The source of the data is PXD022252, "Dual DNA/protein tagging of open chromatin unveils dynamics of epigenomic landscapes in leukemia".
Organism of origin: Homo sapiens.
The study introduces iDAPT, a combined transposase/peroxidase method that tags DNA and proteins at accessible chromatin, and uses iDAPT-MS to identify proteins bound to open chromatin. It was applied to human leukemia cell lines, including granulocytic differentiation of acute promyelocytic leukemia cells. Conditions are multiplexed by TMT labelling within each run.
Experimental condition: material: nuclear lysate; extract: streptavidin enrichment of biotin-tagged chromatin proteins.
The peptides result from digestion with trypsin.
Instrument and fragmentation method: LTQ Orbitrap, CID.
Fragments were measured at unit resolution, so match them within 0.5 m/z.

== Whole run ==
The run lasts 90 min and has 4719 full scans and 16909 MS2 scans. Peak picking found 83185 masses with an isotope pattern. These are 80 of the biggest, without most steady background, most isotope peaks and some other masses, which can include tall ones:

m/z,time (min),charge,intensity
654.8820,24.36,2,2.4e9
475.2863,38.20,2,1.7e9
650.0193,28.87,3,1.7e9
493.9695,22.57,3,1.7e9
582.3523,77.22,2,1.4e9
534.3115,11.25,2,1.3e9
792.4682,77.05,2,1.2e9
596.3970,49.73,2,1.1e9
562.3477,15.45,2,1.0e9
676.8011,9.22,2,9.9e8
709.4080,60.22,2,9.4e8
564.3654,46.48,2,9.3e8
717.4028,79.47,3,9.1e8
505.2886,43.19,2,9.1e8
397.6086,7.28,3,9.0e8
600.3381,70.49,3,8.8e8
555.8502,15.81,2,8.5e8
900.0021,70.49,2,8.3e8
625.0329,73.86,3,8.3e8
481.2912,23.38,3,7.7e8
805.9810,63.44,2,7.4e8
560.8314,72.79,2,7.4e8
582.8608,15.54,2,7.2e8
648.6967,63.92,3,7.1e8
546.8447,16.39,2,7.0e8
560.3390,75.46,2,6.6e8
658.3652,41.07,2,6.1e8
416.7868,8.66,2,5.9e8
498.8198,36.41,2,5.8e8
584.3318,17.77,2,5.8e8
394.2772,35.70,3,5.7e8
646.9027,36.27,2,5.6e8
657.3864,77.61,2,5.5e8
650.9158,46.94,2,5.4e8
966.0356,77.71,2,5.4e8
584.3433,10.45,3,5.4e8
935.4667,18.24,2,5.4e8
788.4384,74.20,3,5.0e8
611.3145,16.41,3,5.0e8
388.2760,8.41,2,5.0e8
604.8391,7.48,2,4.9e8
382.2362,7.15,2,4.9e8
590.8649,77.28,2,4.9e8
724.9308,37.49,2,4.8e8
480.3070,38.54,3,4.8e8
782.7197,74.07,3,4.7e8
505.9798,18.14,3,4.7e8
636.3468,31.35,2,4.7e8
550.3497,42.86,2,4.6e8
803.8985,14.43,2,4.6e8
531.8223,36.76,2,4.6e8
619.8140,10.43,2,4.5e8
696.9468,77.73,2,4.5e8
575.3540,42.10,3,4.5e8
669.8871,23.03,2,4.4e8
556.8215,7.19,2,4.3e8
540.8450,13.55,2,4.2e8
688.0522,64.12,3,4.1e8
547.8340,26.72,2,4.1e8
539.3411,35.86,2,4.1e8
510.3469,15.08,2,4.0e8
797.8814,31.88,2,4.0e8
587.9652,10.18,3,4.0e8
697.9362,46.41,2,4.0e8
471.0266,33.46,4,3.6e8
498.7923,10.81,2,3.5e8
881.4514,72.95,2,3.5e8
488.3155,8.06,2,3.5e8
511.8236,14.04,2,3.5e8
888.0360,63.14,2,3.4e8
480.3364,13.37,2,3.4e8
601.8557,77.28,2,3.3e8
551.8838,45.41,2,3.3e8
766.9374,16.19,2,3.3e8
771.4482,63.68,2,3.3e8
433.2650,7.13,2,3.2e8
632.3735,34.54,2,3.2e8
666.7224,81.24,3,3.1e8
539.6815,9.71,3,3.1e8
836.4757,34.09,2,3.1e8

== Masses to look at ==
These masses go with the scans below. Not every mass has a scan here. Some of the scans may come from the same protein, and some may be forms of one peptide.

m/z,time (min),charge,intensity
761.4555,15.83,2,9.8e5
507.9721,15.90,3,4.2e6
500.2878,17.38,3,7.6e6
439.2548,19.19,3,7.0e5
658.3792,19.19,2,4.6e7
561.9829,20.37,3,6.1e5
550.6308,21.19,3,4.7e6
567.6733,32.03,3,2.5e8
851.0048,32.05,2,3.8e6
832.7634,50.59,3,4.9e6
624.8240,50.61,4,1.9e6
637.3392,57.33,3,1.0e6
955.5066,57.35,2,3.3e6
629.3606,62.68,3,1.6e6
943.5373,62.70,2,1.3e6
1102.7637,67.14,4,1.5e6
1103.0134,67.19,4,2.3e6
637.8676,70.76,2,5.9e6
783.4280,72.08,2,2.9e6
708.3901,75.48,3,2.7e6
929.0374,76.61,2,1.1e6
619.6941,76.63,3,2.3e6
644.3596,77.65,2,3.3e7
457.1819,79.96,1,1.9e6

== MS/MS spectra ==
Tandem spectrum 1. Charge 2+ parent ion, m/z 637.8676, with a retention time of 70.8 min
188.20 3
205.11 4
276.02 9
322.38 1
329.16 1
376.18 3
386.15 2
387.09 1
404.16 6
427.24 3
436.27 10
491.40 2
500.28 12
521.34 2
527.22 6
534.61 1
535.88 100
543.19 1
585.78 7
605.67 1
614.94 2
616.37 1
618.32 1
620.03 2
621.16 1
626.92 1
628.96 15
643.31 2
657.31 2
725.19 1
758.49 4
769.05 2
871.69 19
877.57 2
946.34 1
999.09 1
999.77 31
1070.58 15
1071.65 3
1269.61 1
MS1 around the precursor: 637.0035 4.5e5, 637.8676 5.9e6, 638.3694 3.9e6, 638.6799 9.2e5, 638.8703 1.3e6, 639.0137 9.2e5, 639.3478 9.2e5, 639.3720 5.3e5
Top candidate: [TMT6plex]-VTLNTLQAW, 99%
Interpreted peaks:
205.11 → y1
276.02 → y2
404.16 → y3
657.31 → b4
758.49 → b5
871.69 → b6
999.77 → b7
1070.58 → b8
188.20 → y1-NH3
386.15 → y3-H2O
500.28 → y4-NH3
628.96 → parent-H2O++
1071.65 → b8 13C

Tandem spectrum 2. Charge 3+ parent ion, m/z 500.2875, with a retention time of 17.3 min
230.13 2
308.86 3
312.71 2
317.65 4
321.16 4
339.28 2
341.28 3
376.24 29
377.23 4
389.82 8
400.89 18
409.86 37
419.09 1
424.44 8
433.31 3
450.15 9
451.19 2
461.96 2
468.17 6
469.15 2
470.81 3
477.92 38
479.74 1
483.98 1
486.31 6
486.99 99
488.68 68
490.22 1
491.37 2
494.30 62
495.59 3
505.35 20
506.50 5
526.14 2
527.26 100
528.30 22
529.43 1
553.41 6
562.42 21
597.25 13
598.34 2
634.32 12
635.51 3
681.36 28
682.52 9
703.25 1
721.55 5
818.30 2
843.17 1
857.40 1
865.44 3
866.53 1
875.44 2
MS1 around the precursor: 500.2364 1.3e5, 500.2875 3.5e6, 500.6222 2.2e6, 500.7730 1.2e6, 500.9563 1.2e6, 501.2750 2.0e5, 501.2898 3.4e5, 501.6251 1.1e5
Top candidate: [TMT6plex]-SPLPGPSEEK[TMT6plex], 99%
Interpreted peaks:
376.24 → y1
505.35 → y2
634.32 → y3
317.65 → y3++
409.86 → y5++
875.44 → y6
486.99 → y7++
527.26 → b3
681.36 → b5
341.28 → b5++
389.82 → b6++
865.44 → b7
433.31 → b7++
562.42 → b9++
400.89 → y5-H2O++
477.92 → y7-H2O++
424.44 → b7-H2O++
488.68 → b8-H2O++
553.41 → b9-H2O++
494.30 → parent-H2O+++
377.23 → y1 13C
506.50 → y2 13C
528.30 → b3 13C
635.51 → y3 13C
682.52 → b5 13C
866.53 → b7 13C

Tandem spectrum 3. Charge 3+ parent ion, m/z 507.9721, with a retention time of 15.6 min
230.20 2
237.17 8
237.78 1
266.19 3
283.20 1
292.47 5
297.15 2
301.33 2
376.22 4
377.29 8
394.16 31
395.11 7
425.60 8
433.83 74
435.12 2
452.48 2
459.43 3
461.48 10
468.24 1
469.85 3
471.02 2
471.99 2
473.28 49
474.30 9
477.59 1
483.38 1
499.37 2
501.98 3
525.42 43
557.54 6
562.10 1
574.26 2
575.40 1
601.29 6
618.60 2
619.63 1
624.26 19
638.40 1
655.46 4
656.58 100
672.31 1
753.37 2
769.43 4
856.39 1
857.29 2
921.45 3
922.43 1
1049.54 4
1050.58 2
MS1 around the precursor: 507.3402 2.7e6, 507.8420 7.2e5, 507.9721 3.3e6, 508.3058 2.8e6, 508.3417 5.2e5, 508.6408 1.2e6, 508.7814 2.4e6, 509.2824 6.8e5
Top candidate: [TMT6plex]-TPEVPPAQPK[TMT6plex], 99%
Interpreted peaks:
376.22 → y1
473.28 → y2
237.17 → y2++
601.29 → y3
301.33 → y3++
769.43 → y5
433.83 → y6++
753.37 → b5
377.29 → b5++
425.60 → b6++
921.45 → b7
461.48 → b7++
1049.54 → b8
525.42 → b8++
501.98 → parent-H2O+++
474.30 → y2 13C
922.43 → b7 13C
1050.58 → b8 13C

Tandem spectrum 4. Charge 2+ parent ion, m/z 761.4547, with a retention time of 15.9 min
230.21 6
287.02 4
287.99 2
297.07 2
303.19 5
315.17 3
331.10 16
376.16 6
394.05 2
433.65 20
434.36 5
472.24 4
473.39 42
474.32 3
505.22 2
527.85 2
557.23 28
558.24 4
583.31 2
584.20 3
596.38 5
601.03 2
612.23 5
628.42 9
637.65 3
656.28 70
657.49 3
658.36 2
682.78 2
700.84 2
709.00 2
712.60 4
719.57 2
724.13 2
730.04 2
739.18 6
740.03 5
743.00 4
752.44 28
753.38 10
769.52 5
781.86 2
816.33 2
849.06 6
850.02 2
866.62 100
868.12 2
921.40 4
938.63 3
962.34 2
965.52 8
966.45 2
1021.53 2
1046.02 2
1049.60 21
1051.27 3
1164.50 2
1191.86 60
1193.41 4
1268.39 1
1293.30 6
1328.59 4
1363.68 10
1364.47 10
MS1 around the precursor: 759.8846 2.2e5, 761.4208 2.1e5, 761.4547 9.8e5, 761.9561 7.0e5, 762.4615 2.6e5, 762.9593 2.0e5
Same neutral mass as scan 3, at another charge and at about the same time. The peaks in common include that scan's b7, b8, y1, y2, y5 and y6++.
Top candidate: [TMT6plex]-TPEVPPAQPK[TMT6plex], 99%
Interpreted peaks:
376.16 → y1
473.39 → y2
769.52 → y5
866.62 → y6
433.65 → y6++
965.52 → y7
1191.86 → y9
596.38 → y9++
331.10 → b1
557.23 → b3
656.28 → b4
921.40 → b7
1049.60 → b8
583.31 → y3-H2O
584.20 → y3-NH3
303.19 → a1
628.42 → a4
474.32 → y2 13C
558.24 → b3 13C
966.45 → y7 13C

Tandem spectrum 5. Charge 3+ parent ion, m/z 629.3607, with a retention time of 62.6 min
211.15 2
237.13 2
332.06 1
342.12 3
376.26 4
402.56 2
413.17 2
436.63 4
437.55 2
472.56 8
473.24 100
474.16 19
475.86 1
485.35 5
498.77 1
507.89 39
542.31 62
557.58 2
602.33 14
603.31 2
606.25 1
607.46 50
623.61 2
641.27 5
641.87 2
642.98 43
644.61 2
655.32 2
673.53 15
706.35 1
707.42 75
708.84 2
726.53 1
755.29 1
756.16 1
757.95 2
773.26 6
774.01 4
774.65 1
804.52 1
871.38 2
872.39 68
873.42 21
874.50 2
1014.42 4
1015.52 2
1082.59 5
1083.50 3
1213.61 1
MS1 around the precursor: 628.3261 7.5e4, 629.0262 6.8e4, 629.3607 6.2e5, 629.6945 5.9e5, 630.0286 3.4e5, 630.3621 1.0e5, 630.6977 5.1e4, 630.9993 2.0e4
Top candidate: [TMT6plex]-AEETIVPLMAEPK[TMT6plex], 99%
Interpreted peaks:
376.26 → y1
473.24 → y2
602.33 → y3
673.53 → y4
1014.42 → y7
507.89 → y7++
557.58 → y8++
773.26 → b5
872.39 → b6
436.63 → b6++
485.35 → b7++
1082.59 → b8
542.31 → b8++
1213.61 → b9
607.46 → b9++
642.98 → b10++
707.42 → b11++
413.17 → b2-NH3
623.61 → parent-H2O+++
474.16 → y2 13C
603.31 → y3 13C
873.42 → b6 13C
1015.52 → y7 13C
1083.50 → b8 13C

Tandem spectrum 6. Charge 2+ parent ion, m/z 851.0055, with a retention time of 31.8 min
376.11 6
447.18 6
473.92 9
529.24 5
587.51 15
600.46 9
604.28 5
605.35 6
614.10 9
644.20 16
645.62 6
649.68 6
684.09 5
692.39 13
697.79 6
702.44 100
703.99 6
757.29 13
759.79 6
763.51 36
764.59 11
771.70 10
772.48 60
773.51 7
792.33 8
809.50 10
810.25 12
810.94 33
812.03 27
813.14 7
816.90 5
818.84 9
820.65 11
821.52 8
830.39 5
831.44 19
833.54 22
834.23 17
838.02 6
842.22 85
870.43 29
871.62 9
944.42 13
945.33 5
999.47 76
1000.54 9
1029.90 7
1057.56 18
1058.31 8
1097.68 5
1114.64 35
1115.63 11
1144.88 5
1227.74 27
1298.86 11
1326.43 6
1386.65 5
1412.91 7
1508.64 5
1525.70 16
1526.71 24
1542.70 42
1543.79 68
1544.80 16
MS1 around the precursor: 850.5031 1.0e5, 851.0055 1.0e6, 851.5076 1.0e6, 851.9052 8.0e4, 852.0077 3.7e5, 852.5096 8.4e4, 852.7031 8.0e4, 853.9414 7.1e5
Top candidate: [TMT6plex]-K[TMT6plex]DEILGIANNR, 99%
Interpreted peaks:
644.20 → y6
757.29 → y7
870.43 → y8
999.47 → y9
587.51 → b1
702.44 → b2
831.44 → b3
944.42 → b4
1057.56 → b5
529.24 → b5++
1227.74 → b7
1298.86 → b8
1412.91 → b9
1526.71 → b10
1508.64 → b10-H2O
1114.64 → y10 or b6
842.22 → parent-H2O++
871.62 → y8 13C
945.33 → b4 13C
1000.54 → y9 13C

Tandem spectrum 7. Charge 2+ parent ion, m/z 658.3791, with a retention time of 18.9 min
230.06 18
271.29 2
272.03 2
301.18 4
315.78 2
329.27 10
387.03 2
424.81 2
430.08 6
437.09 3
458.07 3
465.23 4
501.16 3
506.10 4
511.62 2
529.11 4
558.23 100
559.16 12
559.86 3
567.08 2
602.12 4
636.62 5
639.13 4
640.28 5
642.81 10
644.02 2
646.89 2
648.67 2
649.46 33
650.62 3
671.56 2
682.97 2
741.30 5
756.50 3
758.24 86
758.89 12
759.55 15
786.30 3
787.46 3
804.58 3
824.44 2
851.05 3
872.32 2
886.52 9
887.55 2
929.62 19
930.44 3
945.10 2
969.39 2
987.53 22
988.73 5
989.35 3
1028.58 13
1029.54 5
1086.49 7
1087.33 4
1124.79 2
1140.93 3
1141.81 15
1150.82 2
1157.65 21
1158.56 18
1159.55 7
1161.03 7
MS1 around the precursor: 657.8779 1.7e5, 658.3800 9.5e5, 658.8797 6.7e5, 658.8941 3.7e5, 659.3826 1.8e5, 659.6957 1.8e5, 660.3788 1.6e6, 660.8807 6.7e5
Top candidate: [TMT6plex]-VTVNDGGGVLR, 99%
Interpreted peaks:
558.23 → y6
886.52 → y9
987.53 → y10
329.27 → b1
758.24 → b5
929.62 → b8
1028.58 → b9
1141.81 → b10
741.30 → b5-NH3
1124.79 → b10-NH3
301.18 → a1
649.46 → parent-H2O++
559.16 → y6 13C
887.55 → y9 13C
930.44 → b8 13C
988.73 → y10 13C
1029.54 → b9 13C

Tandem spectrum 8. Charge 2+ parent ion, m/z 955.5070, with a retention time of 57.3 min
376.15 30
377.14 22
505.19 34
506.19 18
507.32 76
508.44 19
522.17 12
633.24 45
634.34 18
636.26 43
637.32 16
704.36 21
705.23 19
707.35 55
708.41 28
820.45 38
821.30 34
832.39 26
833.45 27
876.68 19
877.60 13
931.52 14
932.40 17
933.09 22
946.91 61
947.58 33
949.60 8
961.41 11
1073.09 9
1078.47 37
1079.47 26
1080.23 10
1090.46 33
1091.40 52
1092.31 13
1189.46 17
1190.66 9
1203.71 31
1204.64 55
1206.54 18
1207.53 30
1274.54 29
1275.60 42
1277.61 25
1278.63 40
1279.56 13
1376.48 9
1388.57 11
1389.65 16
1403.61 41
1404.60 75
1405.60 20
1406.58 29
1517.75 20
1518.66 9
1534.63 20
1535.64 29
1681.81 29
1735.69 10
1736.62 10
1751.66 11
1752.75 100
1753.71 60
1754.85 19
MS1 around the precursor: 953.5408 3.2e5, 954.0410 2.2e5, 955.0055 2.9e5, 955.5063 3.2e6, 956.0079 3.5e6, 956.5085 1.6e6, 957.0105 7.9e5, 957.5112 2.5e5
Top candidate: [TMT6plex]-FQQAQEELAEMK[TMT6plex], 99%
Interpreted peaks:
376.15 → y1
507.32 → y2
636.26 → y3
707.35 → y4
820.45 → y5
1078.47 → y7
1206.54 → y8
1277.61 → y9
1405.60 → y10
377.14 → b1
505.19 → b2
633.24 → b3
704.36 → b4
832.39 → b5
961.41 → b6
1090.46 → b7
1274.54 → b9
1403.61 → b10
1534.63 → b11
931.52 → y6-H2O
932.40 → y6-NH3
1189.46 → y8-NH3
1388.57 → y10-NH3
946.91 → parent-H2O++
508.44 → y2 13C
634.34 → b3 13C
637.32 → y3 13C
708.41 → y4 13C
1079.47 → y7 13C
1190.66 → y8-NH3 13C

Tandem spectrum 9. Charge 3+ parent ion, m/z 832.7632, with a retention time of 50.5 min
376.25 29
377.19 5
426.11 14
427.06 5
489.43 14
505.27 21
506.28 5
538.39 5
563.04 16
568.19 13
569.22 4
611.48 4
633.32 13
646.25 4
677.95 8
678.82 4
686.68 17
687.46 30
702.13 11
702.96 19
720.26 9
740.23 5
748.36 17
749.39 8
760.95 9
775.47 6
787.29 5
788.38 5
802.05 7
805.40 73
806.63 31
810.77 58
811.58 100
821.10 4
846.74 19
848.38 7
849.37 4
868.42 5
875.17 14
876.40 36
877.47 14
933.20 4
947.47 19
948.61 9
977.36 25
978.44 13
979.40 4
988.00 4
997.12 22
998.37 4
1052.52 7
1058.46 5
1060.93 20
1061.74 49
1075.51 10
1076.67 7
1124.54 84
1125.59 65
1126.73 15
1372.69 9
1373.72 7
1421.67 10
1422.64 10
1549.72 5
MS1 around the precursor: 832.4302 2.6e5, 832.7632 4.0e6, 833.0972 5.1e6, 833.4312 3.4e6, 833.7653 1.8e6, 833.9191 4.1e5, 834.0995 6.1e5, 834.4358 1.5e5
Top candidate: [TMT6plex]-SQFQQEFPSLQAAGDQEK[TMT6plex], 99%
Interpreted peaks:
376.25 → y1
505.27 → y2
633.32 → y3
748.36 → y4
805.40 → y5
876.40 → y6
947.47 → y7
1075.51 → y8
538.39 → y8++
1372.69 → y11
686.68 → y11++
720.26 → b4
848.38 → b5
977.36 → b6
489.43 → b6++
1124.54 → b7
1421.67 → b10
1549.72 → b11
775.47 → b11++
810.77 → b12++
846.74 → b13++
875.17 → b14++
1060.93 → b17++
787.29 → y5-H2O
788.38 → y5-NH3
1058.46 → y8-NH3
677.95 → y11-H2O++
802.05 → b12-H2O++
377.19 → y1 13C
506.28 → y2 13C
749.39 → y4 13C
849.37 → b5 13C
877.47 → y6 13C
948.61 → y7 13C
978.44 → b6 13C
1076.67 → y8 13C
1125.59 → b7 13C
1373.72 → y11 13C
1422.64 → b10 13C

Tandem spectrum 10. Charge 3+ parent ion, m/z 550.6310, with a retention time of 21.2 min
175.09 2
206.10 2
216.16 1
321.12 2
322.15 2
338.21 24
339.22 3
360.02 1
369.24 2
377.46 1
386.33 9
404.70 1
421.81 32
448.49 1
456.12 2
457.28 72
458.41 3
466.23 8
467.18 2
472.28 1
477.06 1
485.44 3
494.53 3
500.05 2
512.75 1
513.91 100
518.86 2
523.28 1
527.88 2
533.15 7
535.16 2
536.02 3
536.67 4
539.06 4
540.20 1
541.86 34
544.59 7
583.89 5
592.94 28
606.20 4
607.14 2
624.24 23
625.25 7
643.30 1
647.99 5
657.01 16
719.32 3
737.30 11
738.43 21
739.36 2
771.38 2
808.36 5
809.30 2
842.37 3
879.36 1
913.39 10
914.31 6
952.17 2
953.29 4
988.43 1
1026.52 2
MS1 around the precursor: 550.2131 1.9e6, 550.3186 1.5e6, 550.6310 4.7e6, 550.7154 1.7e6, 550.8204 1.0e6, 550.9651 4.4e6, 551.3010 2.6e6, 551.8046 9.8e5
Top candidate: [TMT6plex]-LN[Deamidated]GQQAALASQYR, 99%
Interpreted peaks:
338.21 → y2
466.23 → y3
624.24 → y5
737.30 → y6
369.24 → y6++
808.36 → y7
879.36 → y8
386.33 → b5++
842.37 → b6
421.81 → b6++
913.39 → b7
457.28 → b7++
1026.52 → b8
513.91 → b8++
592.94 → b10++
657.01 → b11++
738.43 → b12++
321.12 → y2-NH3
535.16 → y4-H2O
606.20 → y5-H2O
719.32 → y6-H2O
583.89 → b10-H2O++
647.99 → b11-H2O++
544.59 → parent-H2O+++
467.18 → y3 13C
607.14 → y5-H2O 13C
809.30 → y7 13C
914.31 → b7 13C

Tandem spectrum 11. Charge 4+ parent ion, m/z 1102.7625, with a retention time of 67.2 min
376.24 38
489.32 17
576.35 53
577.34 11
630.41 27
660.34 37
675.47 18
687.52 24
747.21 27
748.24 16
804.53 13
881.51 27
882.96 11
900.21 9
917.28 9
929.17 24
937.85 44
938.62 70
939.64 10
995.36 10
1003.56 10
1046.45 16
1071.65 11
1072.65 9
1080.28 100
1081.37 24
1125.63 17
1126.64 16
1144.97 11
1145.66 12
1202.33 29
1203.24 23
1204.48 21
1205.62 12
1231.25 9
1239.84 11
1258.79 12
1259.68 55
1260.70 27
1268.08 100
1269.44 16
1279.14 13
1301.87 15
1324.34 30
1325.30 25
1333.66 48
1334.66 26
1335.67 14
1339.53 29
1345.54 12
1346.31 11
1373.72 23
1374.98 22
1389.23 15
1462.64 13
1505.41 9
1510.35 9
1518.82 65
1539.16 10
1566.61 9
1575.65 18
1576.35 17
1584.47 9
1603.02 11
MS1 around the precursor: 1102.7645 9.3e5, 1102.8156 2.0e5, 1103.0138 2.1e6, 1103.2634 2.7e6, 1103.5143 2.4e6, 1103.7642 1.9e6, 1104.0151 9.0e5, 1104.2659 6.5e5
Top candidate: [TMT6plex]-MAVESPSDSAEN[Deamidated]GQQIMDEPMGEEEINPQTEEVSIK[TMT6plex], 75%
Interpreted peaks:
376.24 → y1
489.32 → y2
576.35 → y3
675.47 → y4
804.53 → y5
1259.68 → y9
630.41 → y9++
1373.72 → y10
687.52 → y10++
1080.28 → y17++
1144.97 → y18++
1202.33 → y19++
1324.34 → y21++
1603.02 → y26++
660.34 → b4
1046.45 → b8
1333.66 → b11
1125.63 → b19++
1239.84 → b21++
1575.65 → b27++
937.85 → y14++ or b16++
1268.08 → b22++ or y20++
577.34 → y3 13C
1260.70 → y9 13C
1334.66 → b11 13C

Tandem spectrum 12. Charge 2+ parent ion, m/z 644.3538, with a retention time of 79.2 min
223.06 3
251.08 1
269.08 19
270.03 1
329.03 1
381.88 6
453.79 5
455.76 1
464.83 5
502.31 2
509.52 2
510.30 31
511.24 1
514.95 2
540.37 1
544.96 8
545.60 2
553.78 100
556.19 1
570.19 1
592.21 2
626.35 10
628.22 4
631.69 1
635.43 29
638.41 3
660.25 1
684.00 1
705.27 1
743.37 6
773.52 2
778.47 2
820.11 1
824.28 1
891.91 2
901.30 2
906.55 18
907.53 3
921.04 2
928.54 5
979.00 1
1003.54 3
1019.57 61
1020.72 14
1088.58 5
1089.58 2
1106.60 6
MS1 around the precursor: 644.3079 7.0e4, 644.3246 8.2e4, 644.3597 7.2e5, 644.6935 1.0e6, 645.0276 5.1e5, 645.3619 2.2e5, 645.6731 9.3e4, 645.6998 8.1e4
Top candidate: [TMT6plex]-VSVLDYLSY, 99%
Interpreted peaks:
269.08 → y2
544.96 → y4
628.22 → b4
743.37 → b5
906.55 → b6
1019.57 → b7
1106.60 → b8
1088.58 → b8-H2O
635.43 → parent-H2O++
907.53 → b6 13C
1020.72 → b7 13C
1089.58 → b8-H2O 13C

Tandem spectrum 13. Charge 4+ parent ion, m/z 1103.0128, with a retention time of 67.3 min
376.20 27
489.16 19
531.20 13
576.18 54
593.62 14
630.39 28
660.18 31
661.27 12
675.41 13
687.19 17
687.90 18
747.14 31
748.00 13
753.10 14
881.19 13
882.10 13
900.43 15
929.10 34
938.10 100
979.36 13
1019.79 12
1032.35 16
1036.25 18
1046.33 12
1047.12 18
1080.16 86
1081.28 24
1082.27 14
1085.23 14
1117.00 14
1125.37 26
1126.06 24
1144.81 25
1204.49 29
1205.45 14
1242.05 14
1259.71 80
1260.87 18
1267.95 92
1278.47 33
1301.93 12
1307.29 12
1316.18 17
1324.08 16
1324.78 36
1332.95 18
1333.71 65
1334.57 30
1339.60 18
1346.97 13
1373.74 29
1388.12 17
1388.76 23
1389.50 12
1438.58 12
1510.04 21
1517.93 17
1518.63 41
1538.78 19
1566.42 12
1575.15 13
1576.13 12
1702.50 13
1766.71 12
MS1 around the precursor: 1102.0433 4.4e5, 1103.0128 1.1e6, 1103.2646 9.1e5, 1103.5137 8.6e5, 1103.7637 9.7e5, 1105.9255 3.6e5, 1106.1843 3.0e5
Top candidate: [TMT6plex]-MAVESPSDSAEN[Deamidated]GQQIMDEPMGEEEINPQTEEVSIK[TMT6plex] picked at isotope +1, 80%
Interpreted peaks:
376.20 → y1
489.16 → y2
576.18 → y3
675.41 → y4
1259.71 → y9
630.39 → y9++
1373.74 → y10
1080.16 → y17++
1144.81 → y18++
1324.08 → y21++
531.20 → b3
660.18 → b4
747.14 → b5
1046.33 → b8
1204.49 → b10
1333.71 → b11
1125.37 → b19++
1332.95 → b23++
1518.63 → b26++
1575.15 → b27++
1267.95 → b22++ or y20++
1388.12 → y22++ or b24-H2O++
661.27 → b4 13C
748.00 → b5 13C
1205.45 → b10 13C
1260.87 → y9 13C
1334.57 → b11 13C

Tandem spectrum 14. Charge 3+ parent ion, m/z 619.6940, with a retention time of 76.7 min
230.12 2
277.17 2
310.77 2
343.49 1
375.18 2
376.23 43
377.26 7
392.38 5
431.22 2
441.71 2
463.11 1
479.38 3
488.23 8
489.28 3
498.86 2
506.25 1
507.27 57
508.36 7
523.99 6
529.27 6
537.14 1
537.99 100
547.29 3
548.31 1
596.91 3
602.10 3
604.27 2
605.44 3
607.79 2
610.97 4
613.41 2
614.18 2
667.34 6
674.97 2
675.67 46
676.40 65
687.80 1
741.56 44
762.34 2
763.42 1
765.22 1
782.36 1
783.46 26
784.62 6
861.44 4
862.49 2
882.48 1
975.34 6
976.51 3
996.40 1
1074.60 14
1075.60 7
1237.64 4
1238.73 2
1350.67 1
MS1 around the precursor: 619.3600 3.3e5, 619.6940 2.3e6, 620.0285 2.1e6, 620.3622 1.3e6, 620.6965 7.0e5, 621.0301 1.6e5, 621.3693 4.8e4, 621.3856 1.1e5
Top candidate: [TMT6plex]-LGFGTGVNVYLMK[TMT6plex], 99%
Interpreted peaks:
376.23 → y1
507.27 → y2
783.46 → y4
392.38 → y4++
882.48 → y5
547.29 → b3
861.44 → b7
431.22 → b7++
488.23 → b8++
1074.60 → b9
537.99 → b9++
1237.64 → b10
1350.67 → b11
675.67 → b11++
741.56 → b12++
479.38 → b8-H2O++
377.26 → y1 13C
508.36 → y2 13C
548.31 → b3 13C
784.62 → y4 13C
862.49 → b7 13C
1075.60 → b9 13C
1238.73 → b10 13C

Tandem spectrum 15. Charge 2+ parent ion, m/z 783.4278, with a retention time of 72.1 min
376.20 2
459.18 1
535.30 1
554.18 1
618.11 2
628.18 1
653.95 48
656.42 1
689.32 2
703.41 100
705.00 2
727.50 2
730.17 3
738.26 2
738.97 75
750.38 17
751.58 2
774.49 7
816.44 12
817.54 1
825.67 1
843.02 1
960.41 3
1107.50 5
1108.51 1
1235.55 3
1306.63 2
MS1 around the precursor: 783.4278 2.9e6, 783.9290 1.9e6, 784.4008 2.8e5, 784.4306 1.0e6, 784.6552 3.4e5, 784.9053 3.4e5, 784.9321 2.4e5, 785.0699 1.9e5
Top candidate: [TMT6plex]-ASFSQPLFQAVAA, 90%
Interpreted peaks:
459.18 → y5
816.44 → y8
750.38 → b5
960.41 → b7
1107.50 → b8
1235.55 → b9
1306.63 → b10
774.49 → parent-H2O++
817.54 → y8 13C
1108.51 → b8 13C

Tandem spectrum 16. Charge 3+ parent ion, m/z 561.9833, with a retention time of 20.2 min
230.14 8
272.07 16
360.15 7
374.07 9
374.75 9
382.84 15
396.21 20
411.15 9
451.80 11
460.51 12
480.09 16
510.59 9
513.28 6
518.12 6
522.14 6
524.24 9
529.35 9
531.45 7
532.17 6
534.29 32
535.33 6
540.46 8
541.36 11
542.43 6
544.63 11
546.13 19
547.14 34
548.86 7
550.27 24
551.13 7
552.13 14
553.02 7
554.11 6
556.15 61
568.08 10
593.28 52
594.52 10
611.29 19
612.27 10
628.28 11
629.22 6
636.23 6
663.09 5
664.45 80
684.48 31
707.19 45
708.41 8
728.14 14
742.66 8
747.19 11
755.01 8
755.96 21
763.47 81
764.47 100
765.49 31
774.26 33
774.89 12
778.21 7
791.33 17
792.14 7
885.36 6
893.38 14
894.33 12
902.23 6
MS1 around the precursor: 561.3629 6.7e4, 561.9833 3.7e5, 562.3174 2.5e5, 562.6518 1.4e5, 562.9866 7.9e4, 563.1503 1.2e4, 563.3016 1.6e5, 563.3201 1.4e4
Top candidate: [TMT6plex]-SYIATQYSLRPR, 99%
Interpreted peaks:
272.07 → y2
541.36 → y4
628.28 → y5
791.33 → y6
396.21 → y6++
460.51 → y7++
510.59 → y8++
546.13 → y9++
684.48 → y11++
480.09 → b2
593.28 → b3
893.38 → b6
707.19 → b10++
411.15 → y3-NH3
524.24 → y4-NH3
611.29 → y5-NH3
556.15 → parent-H2O+++
612.27 → y5-NH3 13C
792.14 → y6 13C

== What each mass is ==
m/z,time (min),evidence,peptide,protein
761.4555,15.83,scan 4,[TMT6plex]-TPEVPPAQPK[TMT6plex],PRRC2C
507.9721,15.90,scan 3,[TMT6plex]-TPEVPPAQPK[TMT6plex],PRRC2C
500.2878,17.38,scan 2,[TMT6plex]-SPLPGPSEEK[TMT6plex],CHAF1B
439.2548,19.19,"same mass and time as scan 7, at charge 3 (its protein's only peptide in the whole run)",[TMT6plex]-VTVNDGGGVLR,B3GALNT2 (rests on one peptide)
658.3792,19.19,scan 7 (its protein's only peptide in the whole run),[TMT6plex]-VTVNDGGGVLR,B3GALNT2 (rests on one peptide)
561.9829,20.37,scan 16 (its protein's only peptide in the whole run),[TMT6plex]-SYIATQYSLRPR,LBR (rests on one peptide)
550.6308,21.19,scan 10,[TMT6plex]-LN[Deamidated]GQQAALASQYR,PRRC2C
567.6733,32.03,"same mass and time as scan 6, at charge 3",[TMT6plex]-K[TMT6plex]DEILGIANNR,FERMT3
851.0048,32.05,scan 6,[TMT6plex]-K[TMT6plex]DEILGIANNR,FERMT3
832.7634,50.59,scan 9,[TMT6plex]-SQFQQEFPSLQAAGDQEK[TMT6plex],PRRC2C
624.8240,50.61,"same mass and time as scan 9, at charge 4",[TMT6plex]-SQFQQEFPSLQAAGDQEK[TMT6plex],PRRC2C
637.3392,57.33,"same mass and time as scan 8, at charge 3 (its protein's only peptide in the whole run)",[TMT6plex]-FQQAQEELAEMK[TMT6plex],RAI14 (rests on one peptide)
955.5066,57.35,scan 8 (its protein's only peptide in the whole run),[TMT6plex]-FQQAQEELAEMK[TMT6plex],RAI14 (rests on one peptide)
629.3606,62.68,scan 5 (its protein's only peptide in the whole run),[TMT6plex]-AEETIVPLMAEPK[TMT6plex],CEP350 (rests on one peptide)
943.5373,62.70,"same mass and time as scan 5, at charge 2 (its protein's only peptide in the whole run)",[TMT6plex]-AEETIVPLMAEPK[TMT6plex],CEP350 (rests on one peptide)
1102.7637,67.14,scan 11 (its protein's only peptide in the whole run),[TMT6plex]-MAVESPSDSAEN[Deamidated]GQQIMDEPMGEEEINPQTEEVSIK[TMT6plex] (uncertain),"RPS6KA3, if the peptide is right (rests on one peptide)"
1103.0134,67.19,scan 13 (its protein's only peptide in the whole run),[TMT6plex]-MAVESPSDSAEN[Deamidated]GQQIMDEPMGEEEINPQTEEVSIK[TMT6plex] picked at isotope +1 (uncertain),"RPS6KA3, if the peptide is right (rests on one peptide)"
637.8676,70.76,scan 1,[TMT6plex]-VTLNTLQAW,CHAF1B
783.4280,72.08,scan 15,[TMT6plex]-ASFSQPLFQAVAA,FERMT3
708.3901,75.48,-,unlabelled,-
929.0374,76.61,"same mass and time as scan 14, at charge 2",[TMT6plex]-LGFGTGVNVYLMK[TMT6plex],PBK
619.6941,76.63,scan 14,[TMT6plex]-LGFGTGVNVYLMK[TMT6plex],PBK
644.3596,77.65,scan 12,[TMT6plex]-VSVLDYLSY,P4HA1
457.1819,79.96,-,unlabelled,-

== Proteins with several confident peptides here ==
- Scans 1 and 2: 2 peptides of Chromatin assembly factor 1 subunit B (CHAF1B, Q13112). These scans cover residues 458-467 and 484-492 of its 559 residues.
- Scans 3, 4, 9 and 10: 3 peptides of Protein PRRC2C (PRRC2C, Q9Y520). These scans cover residues 96-105, 137-154 and 230-242 of its 2896 residues.
- Scans 6 and 15: 2 peptides of Fermitin family homolog 3 (FERMT3, Q86UX7). These scans cover residues 114-126 and 567-577 of its 667 residues.